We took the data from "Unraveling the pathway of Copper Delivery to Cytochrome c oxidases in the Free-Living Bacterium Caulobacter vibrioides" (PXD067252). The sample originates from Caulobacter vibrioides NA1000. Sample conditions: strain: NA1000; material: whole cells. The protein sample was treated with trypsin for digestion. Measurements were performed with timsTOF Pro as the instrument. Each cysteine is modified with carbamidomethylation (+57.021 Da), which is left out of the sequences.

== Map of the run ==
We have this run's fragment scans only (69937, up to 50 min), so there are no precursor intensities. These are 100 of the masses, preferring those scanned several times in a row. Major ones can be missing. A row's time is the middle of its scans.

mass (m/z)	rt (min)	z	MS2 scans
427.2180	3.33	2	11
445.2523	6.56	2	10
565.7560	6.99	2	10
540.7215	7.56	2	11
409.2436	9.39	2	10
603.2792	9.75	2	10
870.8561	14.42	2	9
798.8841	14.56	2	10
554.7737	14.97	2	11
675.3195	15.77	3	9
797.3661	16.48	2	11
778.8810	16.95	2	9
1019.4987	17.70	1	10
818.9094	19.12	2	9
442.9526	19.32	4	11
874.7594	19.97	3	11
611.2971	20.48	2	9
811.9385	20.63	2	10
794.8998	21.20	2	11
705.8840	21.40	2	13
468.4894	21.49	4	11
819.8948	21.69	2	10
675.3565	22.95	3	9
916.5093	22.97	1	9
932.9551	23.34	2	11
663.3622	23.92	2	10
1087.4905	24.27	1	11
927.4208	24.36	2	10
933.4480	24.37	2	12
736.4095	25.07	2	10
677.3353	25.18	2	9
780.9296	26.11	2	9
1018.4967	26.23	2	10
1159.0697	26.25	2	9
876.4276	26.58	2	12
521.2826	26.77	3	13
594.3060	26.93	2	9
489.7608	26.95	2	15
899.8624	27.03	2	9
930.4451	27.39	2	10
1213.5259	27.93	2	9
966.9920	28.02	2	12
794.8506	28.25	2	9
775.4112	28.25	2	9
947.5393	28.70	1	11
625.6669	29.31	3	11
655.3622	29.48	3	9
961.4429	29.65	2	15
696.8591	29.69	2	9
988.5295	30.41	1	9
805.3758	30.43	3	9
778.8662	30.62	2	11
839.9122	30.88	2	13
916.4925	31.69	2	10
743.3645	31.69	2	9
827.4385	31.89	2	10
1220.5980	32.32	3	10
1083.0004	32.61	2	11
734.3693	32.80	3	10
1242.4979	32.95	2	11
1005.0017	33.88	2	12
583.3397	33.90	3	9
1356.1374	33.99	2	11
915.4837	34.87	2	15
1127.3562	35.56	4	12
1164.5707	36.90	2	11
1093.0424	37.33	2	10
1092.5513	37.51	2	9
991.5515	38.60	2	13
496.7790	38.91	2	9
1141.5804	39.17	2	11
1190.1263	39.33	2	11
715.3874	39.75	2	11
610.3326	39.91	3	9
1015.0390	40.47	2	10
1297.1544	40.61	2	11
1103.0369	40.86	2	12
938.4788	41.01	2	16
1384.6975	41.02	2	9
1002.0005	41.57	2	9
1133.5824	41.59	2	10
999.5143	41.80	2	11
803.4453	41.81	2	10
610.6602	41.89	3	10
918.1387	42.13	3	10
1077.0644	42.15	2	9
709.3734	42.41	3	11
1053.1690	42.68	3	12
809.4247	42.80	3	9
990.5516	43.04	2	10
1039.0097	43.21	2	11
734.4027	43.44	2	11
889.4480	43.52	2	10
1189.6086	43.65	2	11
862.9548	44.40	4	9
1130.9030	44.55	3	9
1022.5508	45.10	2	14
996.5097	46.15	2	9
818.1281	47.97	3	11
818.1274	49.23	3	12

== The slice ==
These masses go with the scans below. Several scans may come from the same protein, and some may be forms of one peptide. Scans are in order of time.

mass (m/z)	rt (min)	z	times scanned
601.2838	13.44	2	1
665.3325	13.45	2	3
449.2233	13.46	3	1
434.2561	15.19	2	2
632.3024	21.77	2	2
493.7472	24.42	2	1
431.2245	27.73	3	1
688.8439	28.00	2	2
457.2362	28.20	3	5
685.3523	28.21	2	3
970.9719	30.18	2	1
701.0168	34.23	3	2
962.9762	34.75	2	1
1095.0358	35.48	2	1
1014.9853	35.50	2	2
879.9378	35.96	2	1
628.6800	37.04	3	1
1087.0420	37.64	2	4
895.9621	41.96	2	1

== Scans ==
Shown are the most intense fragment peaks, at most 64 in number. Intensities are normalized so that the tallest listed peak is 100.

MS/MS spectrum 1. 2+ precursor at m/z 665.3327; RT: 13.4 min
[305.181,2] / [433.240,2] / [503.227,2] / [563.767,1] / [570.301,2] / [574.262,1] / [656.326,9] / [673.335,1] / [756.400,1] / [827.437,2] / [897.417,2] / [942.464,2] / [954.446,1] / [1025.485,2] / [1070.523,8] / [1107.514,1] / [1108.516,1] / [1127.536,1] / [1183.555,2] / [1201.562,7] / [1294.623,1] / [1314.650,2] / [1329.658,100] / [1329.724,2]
Call: KMGADAVSHGATGK
Certainty: almost certain, 99%
Peak assignments: 305.181 = y3, 433.240 = y5, 570.301 = y6, 756.400 = y8, 827.437 = y9, 942.464 = y10, 1070.523 = y12, 1201.562 = y13, 503.227 = b5, 574.262 = b6, 673.335 = b7, 897.417 = b9, 954.446 = b10, 1025.485 = b11, 563.767 = b12²⁺, 1183.555 = b13, 1108.516 = b12-H2O, 656.326 = prec-H2O²⁺, 1329.658 = prec

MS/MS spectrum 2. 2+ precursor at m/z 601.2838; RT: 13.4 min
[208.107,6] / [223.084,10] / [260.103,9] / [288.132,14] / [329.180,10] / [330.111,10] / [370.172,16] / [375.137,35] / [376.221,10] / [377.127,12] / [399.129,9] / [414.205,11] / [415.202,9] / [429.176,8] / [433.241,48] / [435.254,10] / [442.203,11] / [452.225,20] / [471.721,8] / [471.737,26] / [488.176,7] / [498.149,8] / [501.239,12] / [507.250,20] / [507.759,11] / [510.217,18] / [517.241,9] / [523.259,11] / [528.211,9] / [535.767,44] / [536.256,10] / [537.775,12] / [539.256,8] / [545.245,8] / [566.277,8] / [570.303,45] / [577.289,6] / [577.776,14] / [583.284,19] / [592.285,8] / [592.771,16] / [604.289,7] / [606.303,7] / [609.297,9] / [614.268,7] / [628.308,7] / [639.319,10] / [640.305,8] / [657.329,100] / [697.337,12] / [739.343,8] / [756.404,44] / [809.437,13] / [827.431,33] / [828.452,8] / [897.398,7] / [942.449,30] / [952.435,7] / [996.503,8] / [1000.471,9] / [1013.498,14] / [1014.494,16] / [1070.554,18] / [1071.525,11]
Against scan 1, the neutral mass is about 128.10 Da lighter. Shared peaks include scan 1's y5, y6, y8, y9 and y10. Moved by the same mass: that scan's b5 to 375.137 (b4 here), b7 to 545.245 (b6 here), b11 to 897.398 (b10 here).
Call: MGADAVSHGATGK
Certainty: almost certain, 99%
Peak assignments: 376.221 = y4, 433.241 = y5, 570.303 = y6, 657.329 = y7, 756.404 = y8, 827.431 = y9, 942.449 = y10, 471.737 = y10²⁺, 1013.498 = y11, 507.250 = y11²⁺, 535.767 = y12²⁺, 260.103 = b3, 375.137 = b4, 545.245 = b6, 897.398 = b10, 639.319 = y7-H2O, 640.305 = y7-NH3, 809.437 = y9-H2O, 614.268 = b7-H2O, 517.241 = a6, 592.285 = prec-H2O²⁺, 592.771 = prec-NH3²⁺, 1014.494 = y11+i

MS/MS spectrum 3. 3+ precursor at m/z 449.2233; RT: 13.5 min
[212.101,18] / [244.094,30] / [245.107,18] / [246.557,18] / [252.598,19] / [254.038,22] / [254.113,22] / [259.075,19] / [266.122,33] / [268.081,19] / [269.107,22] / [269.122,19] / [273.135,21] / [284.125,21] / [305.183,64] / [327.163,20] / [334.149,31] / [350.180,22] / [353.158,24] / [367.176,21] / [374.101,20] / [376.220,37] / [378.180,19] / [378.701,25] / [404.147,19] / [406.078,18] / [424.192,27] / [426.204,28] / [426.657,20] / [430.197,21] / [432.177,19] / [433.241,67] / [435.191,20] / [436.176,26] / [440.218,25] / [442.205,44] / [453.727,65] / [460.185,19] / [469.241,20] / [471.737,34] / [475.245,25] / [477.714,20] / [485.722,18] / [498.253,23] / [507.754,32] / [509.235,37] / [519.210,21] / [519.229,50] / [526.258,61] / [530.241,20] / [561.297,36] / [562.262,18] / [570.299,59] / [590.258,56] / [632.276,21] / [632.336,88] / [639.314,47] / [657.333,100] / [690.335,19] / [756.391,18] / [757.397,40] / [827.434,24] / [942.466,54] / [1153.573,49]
Compared with scan 1, the neutral mass is about 16.00 Da heavier. Shared peaks include scan 1's y3, y5, y6, y8, y9 and y10. Moved by the same mass: that scan's b5 to 519.229, b6 to 590.258.
Call: KM[+15.9949]GADAVSHGATGK
Certainty: almost certain, 99%
Peak assignments: 305.183 = y3, 376.220 = y4, 433.241 = y5, 570.299 = y6, 657.333 = y7, 756.391 = y8, 378.701 = y8²⁺, 827.434 = y9, 942.466 = y10, 471.737 = y10²⁺, 519.229 = b5, 590.258 = b6, 485.722 = b10²⁺, 639.314 = y7-H2O, 498.253 = y11-H2O²⁺, 244.094 = internal GAD, 353.158 = internal SHGA, 367.176 = internal HGAT

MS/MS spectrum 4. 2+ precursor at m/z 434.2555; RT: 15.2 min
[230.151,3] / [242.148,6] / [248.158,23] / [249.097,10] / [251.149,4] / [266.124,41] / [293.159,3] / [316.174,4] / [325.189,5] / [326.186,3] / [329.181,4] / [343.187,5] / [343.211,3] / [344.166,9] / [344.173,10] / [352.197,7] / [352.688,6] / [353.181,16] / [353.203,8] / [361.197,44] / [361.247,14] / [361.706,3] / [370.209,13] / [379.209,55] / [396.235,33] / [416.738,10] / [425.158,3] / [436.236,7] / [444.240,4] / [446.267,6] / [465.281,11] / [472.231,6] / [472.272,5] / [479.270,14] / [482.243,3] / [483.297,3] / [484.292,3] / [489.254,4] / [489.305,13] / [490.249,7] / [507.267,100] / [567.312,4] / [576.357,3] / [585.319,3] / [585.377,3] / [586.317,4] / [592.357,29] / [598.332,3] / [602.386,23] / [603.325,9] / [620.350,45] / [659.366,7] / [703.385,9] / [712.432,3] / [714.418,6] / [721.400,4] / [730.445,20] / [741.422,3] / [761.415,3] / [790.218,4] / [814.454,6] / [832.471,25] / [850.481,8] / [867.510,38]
Call: HQIQITK
Certainty: almost certain, 99%
Peak assignments: 248.158 = y2, 361.247 = y3, 489.305 = y4, 602.386 = y5, 730.445 = y6, 266.124 = b2, 379.209 = b3, 507.267 = b4, 620.350 = b5, 721.400 = b6, 361.197 = b6²⁺, 230.151 = y2-H2O, 472.272 = y4-NH3, 712.432 = y6-H2O, 249.097 = b2-NH3, 489.254 = b4-H2O, 603.325 = b5-NH3, 703.385 = b6-H2O, 352.197 = b6-H2O²⁺, 352.688 = b6-NH3²⁺, 479.270 = a4, 592.357 = a5, 242.148 = internal QI, 370.209 = internal QIQ

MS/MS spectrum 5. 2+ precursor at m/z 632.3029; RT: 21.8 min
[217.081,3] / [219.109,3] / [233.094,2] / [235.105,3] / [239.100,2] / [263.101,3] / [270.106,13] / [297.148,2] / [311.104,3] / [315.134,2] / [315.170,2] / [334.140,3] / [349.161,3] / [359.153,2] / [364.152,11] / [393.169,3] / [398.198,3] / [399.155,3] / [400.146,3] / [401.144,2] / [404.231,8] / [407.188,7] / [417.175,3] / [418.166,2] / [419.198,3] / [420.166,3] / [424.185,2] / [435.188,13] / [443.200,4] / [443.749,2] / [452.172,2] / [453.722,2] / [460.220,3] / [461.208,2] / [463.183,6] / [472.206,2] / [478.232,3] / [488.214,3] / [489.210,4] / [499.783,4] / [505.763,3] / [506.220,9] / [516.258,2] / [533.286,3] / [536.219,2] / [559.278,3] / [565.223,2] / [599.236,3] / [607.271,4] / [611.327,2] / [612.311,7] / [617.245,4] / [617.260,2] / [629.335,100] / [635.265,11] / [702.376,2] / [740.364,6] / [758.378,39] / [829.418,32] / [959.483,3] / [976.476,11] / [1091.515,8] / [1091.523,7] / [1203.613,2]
Call: ATDFAEPQATGR
Certainty: almost certain, 99%
Peak assignments: 404.231 = y4, 629.335 = y6, 315.170 = y6²⁺, 758.378 = y7, 829.418 = y8, 976.476 = y9, 1091.515 = y10, 435.188 = b4, 506.220 = b5, 635.265 = b6, 611.327 = y6-H2O, 612.311 = y6-NH3, 740.364 = y7-H2O, 270.106 = b3-H2O, 417.175 = b4-H2O, 488.214 = b5-H2O, 617.260 = b6-H2O, 478.232 = a5, 607.271 = a6, 217.081 = internal TD, 235.105 = internal DF-CO, 263.101 = internal DF, 334.140 = internal DFA, 364.152 = internal TDF, 463.183 = internal DFAE

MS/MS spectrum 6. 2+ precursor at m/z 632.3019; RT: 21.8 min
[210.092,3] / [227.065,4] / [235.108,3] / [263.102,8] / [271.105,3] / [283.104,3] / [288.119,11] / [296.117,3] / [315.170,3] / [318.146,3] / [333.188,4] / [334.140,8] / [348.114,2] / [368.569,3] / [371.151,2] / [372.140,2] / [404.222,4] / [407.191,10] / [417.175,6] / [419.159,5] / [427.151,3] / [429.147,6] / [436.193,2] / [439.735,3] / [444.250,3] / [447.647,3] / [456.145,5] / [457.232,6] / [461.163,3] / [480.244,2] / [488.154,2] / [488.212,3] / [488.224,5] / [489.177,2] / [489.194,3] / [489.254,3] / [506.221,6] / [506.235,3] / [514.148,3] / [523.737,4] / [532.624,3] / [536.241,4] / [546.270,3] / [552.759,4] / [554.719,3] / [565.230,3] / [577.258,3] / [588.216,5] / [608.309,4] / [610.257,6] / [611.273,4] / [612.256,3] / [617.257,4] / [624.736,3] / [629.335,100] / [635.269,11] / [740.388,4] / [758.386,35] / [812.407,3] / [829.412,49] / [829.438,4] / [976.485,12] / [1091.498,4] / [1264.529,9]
The same precursor as scan 5 and at about the same time. Shared peaks include scan 5's b6, y4, y6, y6²⁺, y7, y8, y9 and y10.
Call: ATDFAEPQATGR
Certainty: almost certain, 99%
Peak assignments: 333.188 = y3, 404.222 = y4, 629.335 = y6, 315.170 = y6²⁺, 758.386 = y7, 829.412 = y8, 976.485 = y9, 1091.498 = y10, 546.270 = y10²⁺, 288.119 = b3, 506.221 = b5, 635.269 = b6, 417.175 = b4-H2O, 488.212 = b5-H2O, 617.257 = b6-H2O, 235.108 = internal DF-CO, 263.102 = internal DF, 334.140 = internal DFA

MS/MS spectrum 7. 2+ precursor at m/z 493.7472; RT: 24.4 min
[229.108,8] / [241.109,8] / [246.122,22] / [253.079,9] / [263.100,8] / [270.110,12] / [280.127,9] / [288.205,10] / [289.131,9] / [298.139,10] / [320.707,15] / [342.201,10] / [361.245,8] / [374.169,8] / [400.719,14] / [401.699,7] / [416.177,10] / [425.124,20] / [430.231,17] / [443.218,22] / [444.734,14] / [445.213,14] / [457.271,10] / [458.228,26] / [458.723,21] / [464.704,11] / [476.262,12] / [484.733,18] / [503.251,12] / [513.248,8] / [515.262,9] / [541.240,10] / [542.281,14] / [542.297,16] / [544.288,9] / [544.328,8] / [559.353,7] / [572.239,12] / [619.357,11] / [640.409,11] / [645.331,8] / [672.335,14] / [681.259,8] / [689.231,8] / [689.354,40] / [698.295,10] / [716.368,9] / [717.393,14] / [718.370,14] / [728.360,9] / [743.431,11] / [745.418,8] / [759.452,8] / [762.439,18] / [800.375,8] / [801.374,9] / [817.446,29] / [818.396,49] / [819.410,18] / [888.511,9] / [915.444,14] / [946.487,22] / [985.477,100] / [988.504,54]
Call: APEFVHMR
Certainty: almost certain, 99%
Peak assignments: 443.218 = y3, 542.281 = y4, 689.354 = y5, 818.396 = y6, 915.444 = y7, 458.228 = y7²⁺, 298.139 = b3, 289.131 = y2-NH3, 672.335 = y5-NH3, 801.374 = y6-NH3, 280.127 = b3-H2O, 374.169 = internal PEF, 513.248 = internal EFVH

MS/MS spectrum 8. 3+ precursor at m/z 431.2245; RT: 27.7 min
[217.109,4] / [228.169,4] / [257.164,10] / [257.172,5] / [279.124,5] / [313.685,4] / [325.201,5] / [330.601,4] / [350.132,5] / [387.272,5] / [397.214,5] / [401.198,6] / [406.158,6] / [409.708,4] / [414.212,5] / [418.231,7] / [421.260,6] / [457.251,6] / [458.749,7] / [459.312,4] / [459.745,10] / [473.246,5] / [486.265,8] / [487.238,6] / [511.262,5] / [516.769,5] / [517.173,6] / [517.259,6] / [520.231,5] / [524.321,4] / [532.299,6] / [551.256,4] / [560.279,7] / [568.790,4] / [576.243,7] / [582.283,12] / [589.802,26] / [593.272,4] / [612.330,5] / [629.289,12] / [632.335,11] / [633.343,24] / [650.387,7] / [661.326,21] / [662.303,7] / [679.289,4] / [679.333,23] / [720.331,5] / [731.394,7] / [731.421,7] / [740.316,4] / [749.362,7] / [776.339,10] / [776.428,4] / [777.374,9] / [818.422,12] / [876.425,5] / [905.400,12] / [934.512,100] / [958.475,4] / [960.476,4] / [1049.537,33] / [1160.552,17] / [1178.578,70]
Call: IEDVREEFVR
Certainty: almost certain, 98%
Peak assignments: 421.260 = y3, 679.333 = y5, 418.231 = y6²⁺, 934.512 = y7, 1049.537 = y8, 1178.578 = y9, 589.802 = y9²⁺, 257.164 = y2-NH3, 661.326 = y5-H2O, 662.303 = y5-NH3, 818.422 = y6-NH3, 409.708 = y6-NH3²⁺, 458.749 = y7-H2O²⁺, 1160.552 = y9-H2O, 406.158 = internal EEF

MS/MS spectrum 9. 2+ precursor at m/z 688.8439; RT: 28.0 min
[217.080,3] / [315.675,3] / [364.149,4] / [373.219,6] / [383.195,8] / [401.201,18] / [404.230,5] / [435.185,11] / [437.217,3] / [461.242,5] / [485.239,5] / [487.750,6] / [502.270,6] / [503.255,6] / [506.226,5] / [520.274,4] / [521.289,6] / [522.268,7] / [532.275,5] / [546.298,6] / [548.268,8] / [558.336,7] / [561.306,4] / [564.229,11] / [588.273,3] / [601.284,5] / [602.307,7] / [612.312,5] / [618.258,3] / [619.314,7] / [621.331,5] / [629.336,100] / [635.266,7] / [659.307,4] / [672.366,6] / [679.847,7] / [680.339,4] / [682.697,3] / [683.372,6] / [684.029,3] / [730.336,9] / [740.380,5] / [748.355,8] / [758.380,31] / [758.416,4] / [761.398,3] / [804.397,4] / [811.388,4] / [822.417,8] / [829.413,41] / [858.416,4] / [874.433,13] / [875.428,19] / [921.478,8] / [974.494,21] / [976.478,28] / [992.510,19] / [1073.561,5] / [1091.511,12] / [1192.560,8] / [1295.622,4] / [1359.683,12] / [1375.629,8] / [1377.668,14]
Relative to scan 5, the neutral mass is about 113.08 Da heavier. Shared peaks include scan 5's y4, y6, y7, y8, y9 and y10. Shifted by that mass: that scan's b4 to 548.268 (b5 here), b5 to 619.314 (b6 here), b6 to 748.355 (b7 here).
Call: LATDFAEPQATGR
Certainty: almost certain, 99%
Peak assignments: 404.230 = y4, 532.275 = y5, 629.336 = y6, 758.380 = y7, 829.413 = y8, 976.478 = y9, 1091.511 = y10, 1192.560 = y11, 401.201 = b4, 548.268 = b5, 619.314 = b6, 748.355 = b7, 612.312 = y6-NH3, 740.380 = y7-H2O, 588.273 = y11-NH3²⁺, 383.195 = b4-H2O, 730.336 = b7-H2O, 520.274 = a5, 679.847 = prec-H2O²⁺, 680.339 = prec-NH3²⁺, 217.080 = internal TD, 364.149 = internal TDF, 435.185 = internal ATDF
Likely interfering peptide: EAALHVSNVAVVDSNGKPTR/3 at m/z 688.70, with 373.219 = y3, 522.268 = b5, 558.336 = y5, 621.331 = b6, 874.433 = y8, 921.478 = b9, 992.510 = b10

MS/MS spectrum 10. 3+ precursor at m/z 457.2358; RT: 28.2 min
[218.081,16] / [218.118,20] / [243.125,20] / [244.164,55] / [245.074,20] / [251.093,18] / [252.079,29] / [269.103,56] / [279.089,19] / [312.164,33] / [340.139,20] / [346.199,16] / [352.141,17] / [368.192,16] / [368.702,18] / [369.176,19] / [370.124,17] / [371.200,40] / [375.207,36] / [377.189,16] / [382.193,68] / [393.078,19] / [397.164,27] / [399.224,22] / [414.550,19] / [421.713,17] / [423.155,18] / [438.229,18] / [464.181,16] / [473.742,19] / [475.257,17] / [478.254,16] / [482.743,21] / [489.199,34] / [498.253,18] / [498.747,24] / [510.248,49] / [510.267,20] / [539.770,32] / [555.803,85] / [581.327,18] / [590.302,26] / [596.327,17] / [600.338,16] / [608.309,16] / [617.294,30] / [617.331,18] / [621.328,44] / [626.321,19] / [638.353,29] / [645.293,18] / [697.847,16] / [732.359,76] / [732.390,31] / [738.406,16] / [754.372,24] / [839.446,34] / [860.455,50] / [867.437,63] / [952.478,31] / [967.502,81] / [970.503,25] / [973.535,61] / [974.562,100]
Call: GAMHLKDELMPK
Certainty: almost certain, 99%
Peak assignments: 244.164 = y2, 375.207 = y3, 617.331 = y5, 732.359 = y6, 860.455 = y7, 973.535 = y8, 555.803 = y9²⁺, 621.328 = y10²⁺, 414.550 = y10³⁺, 438.229 = y11³⁺, 397.164 = b4, 510.248 = b5, 377.189 = b7²⁺, 498.253 = b9²⁺, 382.193 = internal MHL, 489.199 = internal DELM

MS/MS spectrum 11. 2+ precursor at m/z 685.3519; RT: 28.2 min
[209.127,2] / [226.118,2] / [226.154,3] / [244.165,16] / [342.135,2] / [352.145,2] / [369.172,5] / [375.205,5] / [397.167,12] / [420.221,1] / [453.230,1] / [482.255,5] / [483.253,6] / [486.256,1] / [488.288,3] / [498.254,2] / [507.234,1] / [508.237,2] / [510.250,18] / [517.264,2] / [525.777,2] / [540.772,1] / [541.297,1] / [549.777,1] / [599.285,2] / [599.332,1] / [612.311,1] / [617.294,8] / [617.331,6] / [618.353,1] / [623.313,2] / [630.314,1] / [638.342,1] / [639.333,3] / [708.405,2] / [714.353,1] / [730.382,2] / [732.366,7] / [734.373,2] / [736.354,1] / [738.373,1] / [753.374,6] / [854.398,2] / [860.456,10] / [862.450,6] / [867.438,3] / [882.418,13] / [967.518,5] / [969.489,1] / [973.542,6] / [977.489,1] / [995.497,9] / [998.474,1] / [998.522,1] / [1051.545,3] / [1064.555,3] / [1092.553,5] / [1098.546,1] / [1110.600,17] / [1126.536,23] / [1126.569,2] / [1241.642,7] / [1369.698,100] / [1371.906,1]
The same neutral mass as scan 10, at another charge and at about the same time. Shared peaks include that scan's b5, b9²⁺, y2, y3, y5, y6, y7 and y8.
Call: GAMHLKDELMPK
Certainty: almost certain, 99%
Peak assignments: 244.165 = y2, 375.205 = y3, 488.288 = y4, 617.331 = y5, 732.366 = y6, 860.456 = y7, 973.542 = y8, 1110.600 = y9, 1241.642 = y10, 397.167 = b4, 510.250 = b5, 638.342 = b6, 753.374 = b7, 882.418 = b8, 995.497 = b9, 498.254 = b9²⁺, 1126.536 = b10, 612.311 = b11²⁺, 226.154 = y2-H2O, 599.332 = y5-H2O, 714.353 = y6-H2O, 736.354 = b7-NH3, 977.489 = b9-H2O, 369.172 = a4, 482.255 = a5, 1098.546 = a10, 1369.698 = prec, 453.230 = internal AMHL, 486.256 = internal LKDE

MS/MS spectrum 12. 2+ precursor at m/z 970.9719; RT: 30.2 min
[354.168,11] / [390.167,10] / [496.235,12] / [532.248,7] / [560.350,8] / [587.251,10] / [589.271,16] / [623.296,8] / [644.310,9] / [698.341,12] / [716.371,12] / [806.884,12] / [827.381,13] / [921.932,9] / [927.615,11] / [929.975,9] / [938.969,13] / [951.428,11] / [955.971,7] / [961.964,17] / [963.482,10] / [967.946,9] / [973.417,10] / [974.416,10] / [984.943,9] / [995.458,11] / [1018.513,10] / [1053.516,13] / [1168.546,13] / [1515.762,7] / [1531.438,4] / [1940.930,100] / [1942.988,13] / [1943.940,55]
Call: EM[+15.9949]LQAAIDYSQDKVTGR
Certainty: highly likely, 90%
Peak assignments: 560.350 = y5, 1053.516 = y9, 1168.546 = y10, 390.167 = b3, 589.271 = b5, 938.969 = prec-CH4SO²⁺, 961.964 = prec-H2O²⁺, 1940.930 = prec

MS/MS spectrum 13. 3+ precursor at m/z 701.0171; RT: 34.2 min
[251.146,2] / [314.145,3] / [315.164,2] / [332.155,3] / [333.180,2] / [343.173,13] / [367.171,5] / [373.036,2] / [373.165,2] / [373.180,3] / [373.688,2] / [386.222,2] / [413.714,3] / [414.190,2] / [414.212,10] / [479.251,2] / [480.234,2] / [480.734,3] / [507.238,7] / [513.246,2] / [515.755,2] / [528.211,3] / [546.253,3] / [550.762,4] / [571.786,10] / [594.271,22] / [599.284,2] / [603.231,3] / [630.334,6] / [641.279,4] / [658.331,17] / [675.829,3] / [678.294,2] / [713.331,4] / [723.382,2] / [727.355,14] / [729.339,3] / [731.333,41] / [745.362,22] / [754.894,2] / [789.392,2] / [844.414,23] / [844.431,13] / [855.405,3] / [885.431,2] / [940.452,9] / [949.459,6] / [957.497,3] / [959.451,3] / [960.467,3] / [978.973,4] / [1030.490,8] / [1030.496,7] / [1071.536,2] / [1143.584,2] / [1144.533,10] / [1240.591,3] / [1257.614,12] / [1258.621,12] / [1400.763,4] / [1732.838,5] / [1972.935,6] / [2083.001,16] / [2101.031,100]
Call: RGEAPFSVDANLLHSSSEGK
Certainty: almost certain, 99%
Peak assignments: 333.180 = y3, 507.238 = y5, 594.271 = y6, 731.333 = y7, 844.414 = y8, 957.497 = y9, 479.251 = y9²⁺, 1071.536 = y10, 571.786 = y11²⁺, 343.173 = b3, 414.212 = b4, 658.331 = b6, 745.362 = b7, 373.180 = b7²⁺, 844.431 = b8, 959.451 = b9, 480.234 = b9²⁺, 1030.496 = b10, 515.755 = b10²⁺, 1144.533 = b11, 1257.614 = b12, 949.459 = b18²⁺, 315.164 = y3-H2O, 713.331 = y7-H2O, 727.355 = b7-H2O, 413.714 = b8-H2O²⁺, 1240.591 = b12-NH3, 789.392 = b15-NH3²⁺, 940.452 = b18-H2O²⁺, 630.334 = a6, 2101.031 = prec, 546.253 = internal PFSVD, 1258.621 = b12+i

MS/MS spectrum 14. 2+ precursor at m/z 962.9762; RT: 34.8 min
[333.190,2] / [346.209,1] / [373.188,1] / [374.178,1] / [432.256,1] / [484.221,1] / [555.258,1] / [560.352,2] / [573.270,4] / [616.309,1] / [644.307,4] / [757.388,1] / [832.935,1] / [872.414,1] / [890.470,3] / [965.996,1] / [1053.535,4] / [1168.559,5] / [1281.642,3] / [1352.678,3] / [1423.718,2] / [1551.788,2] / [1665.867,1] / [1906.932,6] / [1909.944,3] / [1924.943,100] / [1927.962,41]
Against scan 12, this peptide measures about 15.99 Da lighter. Shared peaks include scan 12's y5, y9 and y10. Shifted by that mass: that scan's b3 to 374.178, b5 to 573.270.
Call: EMLQAAIDYSQDKVTGR
Certainty: almost certain, 99%
Peak assignments: 333.190 = y3, 432.256 = y4, 560.352 = y5, 890.470 = y8, 1053.535 = y9, 1168.559 = y10, 1281.642 = y11, 1352.678 = y12, 1423.718 = y13, 1551.788 = y14, 832.935 = y15²⁺, 374.178 = b3, 573.270 = b5, 644.307 = b6, 757.388 = b7, 872.414 = b8, 484.221 = b4-H2O, 555.258 = b5-H2O, 616.309 = a6, 1924.943 = prec, 373.188 = internal MLQ

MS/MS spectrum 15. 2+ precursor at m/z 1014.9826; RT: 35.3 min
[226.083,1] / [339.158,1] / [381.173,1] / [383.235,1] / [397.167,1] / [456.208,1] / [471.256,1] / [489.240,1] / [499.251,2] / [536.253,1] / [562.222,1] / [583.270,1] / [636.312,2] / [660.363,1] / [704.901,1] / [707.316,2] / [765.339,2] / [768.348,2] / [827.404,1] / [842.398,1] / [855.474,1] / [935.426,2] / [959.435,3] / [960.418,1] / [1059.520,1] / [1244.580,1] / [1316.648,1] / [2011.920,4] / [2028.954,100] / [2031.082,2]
Call: AAENLGSAAWVGHEFQDAR
Certainty: highly likely, 90%
Peak assignments: 489.240 = y4, 636.312 = y5, 765.339 = y6, 959.435 = y8, 1244.580 = y10, 499.251 = b5, 935.426 = y17-NH3²⁺, 768.348 = b9-NH3, 471.256 = a5, 2028.954 = prec

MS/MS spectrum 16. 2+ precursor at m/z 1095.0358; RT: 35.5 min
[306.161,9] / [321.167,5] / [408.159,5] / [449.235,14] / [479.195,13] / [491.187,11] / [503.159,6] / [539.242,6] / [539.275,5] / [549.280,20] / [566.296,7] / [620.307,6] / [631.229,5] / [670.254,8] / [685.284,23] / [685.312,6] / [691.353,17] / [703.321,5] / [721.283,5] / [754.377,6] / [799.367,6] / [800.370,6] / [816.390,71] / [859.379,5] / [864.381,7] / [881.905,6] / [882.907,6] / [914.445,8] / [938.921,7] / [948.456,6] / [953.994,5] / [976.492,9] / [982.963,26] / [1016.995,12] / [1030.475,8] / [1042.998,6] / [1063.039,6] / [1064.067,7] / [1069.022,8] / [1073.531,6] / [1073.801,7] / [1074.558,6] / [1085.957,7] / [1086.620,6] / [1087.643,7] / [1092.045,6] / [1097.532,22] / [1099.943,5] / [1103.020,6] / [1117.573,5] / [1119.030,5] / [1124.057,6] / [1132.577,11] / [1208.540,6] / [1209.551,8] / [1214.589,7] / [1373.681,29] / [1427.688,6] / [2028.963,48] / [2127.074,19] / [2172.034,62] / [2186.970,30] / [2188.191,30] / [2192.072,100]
Call: IIAEM[+15.9949]NQPGSGVDVAAATAAMR
Certainty: highly likely, 90%
Peak assignments: 306.161 = y2, 549.280 = y5, 620.307 = y6, 691.353 = y7, 976.492 = y10, 1132.577 = y12, 1373.681 = y15, 881.905 = y18²⁺, 816.390 = b7, 1427.688 = b14, 799.367 = b7-NH3, 1063.039 = prec-CH4SO²⁺, 800.370 = b7-NH3+i

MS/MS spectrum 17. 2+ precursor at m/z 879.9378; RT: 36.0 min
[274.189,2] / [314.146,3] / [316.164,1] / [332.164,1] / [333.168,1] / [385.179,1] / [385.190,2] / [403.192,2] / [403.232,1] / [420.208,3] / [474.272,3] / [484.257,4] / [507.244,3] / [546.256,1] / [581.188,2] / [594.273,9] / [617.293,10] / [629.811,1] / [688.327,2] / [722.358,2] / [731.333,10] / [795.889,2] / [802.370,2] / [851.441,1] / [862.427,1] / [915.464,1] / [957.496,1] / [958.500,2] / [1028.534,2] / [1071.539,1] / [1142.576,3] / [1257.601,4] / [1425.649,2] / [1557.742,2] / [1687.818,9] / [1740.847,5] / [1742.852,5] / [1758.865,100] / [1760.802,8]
Compared with scan 13, this peptide measures about 342.17 Da lighter. Recurring here: that scan's y5, y6, y7, y9 and y10. Shifted by that mass: scan 13's b6 to 316.164 (b3 here), b7 to 403.192 (b4 here), b9 to 617.293 (b6 here), b10 to 688.327 (b7 here), b11 to 802.370 (b8 here).
Call: APFSVDANLLHSSSEGK
Certainty: almost certain, 99%
Peak assignments: 420.208 = y4, 507.244 = y5, 594.273 = y6, 731.333 = y7, 957.496 = y9, 1071.539 = y10, 1142.576 = y11, 1257.601 = y12, 722.358 = y14²⁺, 795.889 = y15²⁺, 1687.818 = y16, 316.164 = b3, 403.192 = b4, 617.293 = b6, 688.327 = b7, 802.370 = b8, 915.464 = b9, 1028.534 = b10, 385.190 = b4-H2O, 484.257 = b5-H2O, 1758.865 = prec, 546.256 = internal PFSVD

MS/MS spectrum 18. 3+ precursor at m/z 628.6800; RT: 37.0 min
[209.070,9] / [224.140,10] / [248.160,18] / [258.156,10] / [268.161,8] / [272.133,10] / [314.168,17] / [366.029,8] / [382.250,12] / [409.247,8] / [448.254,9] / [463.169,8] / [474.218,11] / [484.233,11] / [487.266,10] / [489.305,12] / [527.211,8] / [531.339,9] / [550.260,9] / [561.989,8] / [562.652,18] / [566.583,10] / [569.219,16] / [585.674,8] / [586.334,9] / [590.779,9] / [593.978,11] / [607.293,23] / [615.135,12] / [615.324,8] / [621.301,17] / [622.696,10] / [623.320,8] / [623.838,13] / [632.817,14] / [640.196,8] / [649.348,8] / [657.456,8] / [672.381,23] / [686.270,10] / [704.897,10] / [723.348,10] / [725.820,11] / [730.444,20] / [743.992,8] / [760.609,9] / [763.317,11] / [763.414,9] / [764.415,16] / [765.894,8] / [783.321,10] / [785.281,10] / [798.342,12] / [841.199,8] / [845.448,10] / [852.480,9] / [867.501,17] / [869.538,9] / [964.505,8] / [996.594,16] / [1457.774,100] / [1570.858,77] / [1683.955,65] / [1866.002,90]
Against scan 4, the neutral mass is about 1016.52 Da heavier. Shared peaks include that scan's y2, y4 and y6.
Call: EALLDFAEKHQIQITK
Certainty: highly likely, 90%
Peak assignments: 248.160 = y2, 489.305 = y4, 730.444 = y6, 867.501 = y7, 1457.774 = y12, 1570.858 = y13, 1683.955 = y14, 314.168 = b3, 409.247 = b4-H2O, 632.817 = b11-H2O²⁺

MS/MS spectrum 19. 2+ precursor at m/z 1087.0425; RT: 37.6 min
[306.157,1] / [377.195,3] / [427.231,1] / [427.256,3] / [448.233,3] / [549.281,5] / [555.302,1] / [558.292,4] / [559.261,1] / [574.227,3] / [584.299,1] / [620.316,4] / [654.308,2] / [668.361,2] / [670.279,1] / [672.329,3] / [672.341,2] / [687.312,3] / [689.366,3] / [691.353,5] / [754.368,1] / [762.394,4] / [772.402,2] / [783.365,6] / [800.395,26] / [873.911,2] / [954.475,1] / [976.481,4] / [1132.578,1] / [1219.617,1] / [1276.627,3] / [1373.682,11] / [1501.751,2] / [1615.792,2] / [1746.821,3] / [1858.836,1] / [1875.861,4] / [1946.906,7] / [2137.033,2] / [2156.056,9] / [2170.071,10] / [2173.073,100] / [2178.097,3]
Compared with scan 16, this peptide measures about 15.99 Da lighter. Recurring here: scan 16's y2, y5, y6, y7, y10, y12 and y15. Shifted by that mass, divided by the ion's charge: scan 16's b7 to 800.395, y18²⁺ to 873.911.
Call: IIAEMNQPGSGVDVAAATAAMR
Certainty: almost certain, 99%
Peak assignments: 306.157 = y2, 377.195 = y3, 448.233 = y4, 549.281 = y5, 620.316 = y6, 691.353 = y7, 762.394 = y8, 976.481 = y10, 1132.578 = y12, 1219.617 = y13, 1276.627 = y14, 1373.682 = y15, 1501.751 = y16, 1615.792 = y17, 1746.821 = y18, 873.911 = y18²⁺, 1875.861 = y19, 1946.906 = y20, 427.256 = b4, 558.292 = b5, 672.341 = b6, 800.395 = b7, 954.475 = b9, 1858.836 = y19-NH3, 783.365 = b7-NH3, 772.402 = a7, 2173.073 = prec

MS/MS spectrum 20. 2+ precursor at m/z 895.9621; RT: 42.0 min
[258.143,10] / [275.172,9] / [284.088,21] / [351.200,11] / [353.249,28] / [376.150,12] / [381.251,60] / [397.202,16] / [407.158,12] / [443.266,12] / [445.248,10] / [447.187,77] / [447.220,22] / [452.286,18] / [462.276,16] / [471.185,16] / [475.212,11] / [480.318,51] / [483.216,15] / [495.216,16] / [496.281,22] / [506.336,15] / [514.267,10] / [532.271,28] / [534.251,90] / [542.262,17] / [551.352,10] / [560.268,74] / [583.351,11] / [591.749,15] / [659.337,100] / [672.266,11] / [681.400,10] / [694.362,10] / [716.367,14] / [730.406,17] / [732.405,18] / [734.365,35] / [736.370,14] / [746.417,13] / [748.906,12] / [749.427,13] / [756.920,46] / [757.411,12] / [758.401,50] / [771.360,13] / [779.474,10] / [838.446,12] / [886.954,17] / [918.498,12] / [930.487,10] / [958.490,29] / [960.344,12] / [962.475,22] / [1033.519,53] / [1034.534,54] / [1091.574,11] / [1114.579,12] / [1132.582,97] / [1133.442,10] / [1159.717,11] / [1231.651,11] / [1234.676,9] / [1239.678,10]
Call: DYPALVVAEVTVSGDQK
Certainty: almost certain, 99%
Peak assignments: 275.172 = y2, 447.220 = y4, 534.251 = y5, 734.365 = y7, 962.475 = y9, 1033.519 = y10, 1132.582 = y11, 1231.651 = y12, 756.920 = y15²⁺, 838.446 = y16²⁺, 376.150 = b3, 447.187 = b4, 560.268 = b5, 659.337 = b6, 758.401 = b7, 958.490 = b9, 258.143 = y2-NH3, 716.367 = y7-H2O, 1114.579 = y11-H2O, 542.262 = b5-H2O, 1239.678 = b12-H2O, 930.487 = a9, 886.954 = prec-H2O²⁺, 381.251 = internal PALV, 480.318 = internal PALVV, 551.352 = internal PALVVA

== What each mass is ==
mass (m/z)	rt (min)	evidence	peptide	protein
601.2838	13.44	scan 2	MGADAVSHGATGK	argG
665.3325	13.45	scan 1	KMGADAVSHGATGK	argG
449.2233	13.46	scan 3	KM[+15.9949]GADAVSHGATGK	argG
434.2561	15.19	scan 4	HQIQITK	argG
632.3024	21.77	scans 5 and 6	ATDFAEPQATGR	Conserved hypothetical membrane protein (A0A0H3C6I9)
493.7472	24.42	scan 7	APEFVHMR	argG
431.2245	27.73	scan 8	IEDVREEFVR	argG
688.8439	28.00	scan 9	LATDFAEPQATGR	Conserved hypothetical membrane protein (A0A0H3C6I9)
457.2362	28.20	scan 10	GAMHLKDELMPK	argG
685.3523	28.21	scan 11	GAMHLKDELMPK	argG
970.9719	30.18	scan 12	EM[+15.9949]LQAAIDYSQDKVTGR	argG
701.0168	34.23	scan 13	RGEAPFSVDANLLHSSSEGK	argG
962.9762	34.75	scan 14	EMLQAAIDYSQDKVTGR	argG
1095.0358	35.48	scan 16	IIAEM[+15.9949]NQPGSGVDVAAATAAMR	Conserved hypothetical membrane protein (A0A0H3C6I9)
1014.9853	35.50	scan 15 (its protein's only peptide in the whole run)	AAENLGSAAWVGHEFQDAR	Acetyl-coenzyme A synthetase (A0A0H3CCN3) (rests on one peptide)
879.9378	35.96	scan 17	APFSVDANLLHSSSEGK	argG
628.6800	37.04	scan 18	EALLDFAEKHQIQITK	argG
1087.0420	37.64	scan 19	IIAEMNQPGSGVDVAAATAAMR	Conserved hypothetical membrane protein (A0A0H3C6I9)
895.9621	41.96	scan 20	DYPALVVAEVTVSGDQK	SOUL domain heme-binding protein (A0A0H3C9K4)

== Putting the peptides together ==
- Scans 1, 2, 3, 4, 7, 8, 10, 11, 12, 13, 14, 17 and 18: 10 peptides of Argininosuccinate synthase (argG, B8GXL9). These scans cover residues 66-75, 113-126, 159-174, 177-196, 205-212, 303-314 and 330-346 of its 408 residues.
- Scans 5, 6, 9, 16 and 19: 3 peptides of Conserved hypothetical membrane protein (CCNA_00751, A0A0H3C6I9). These scans cover residues 185-206 and 282-294 of its 413 residues.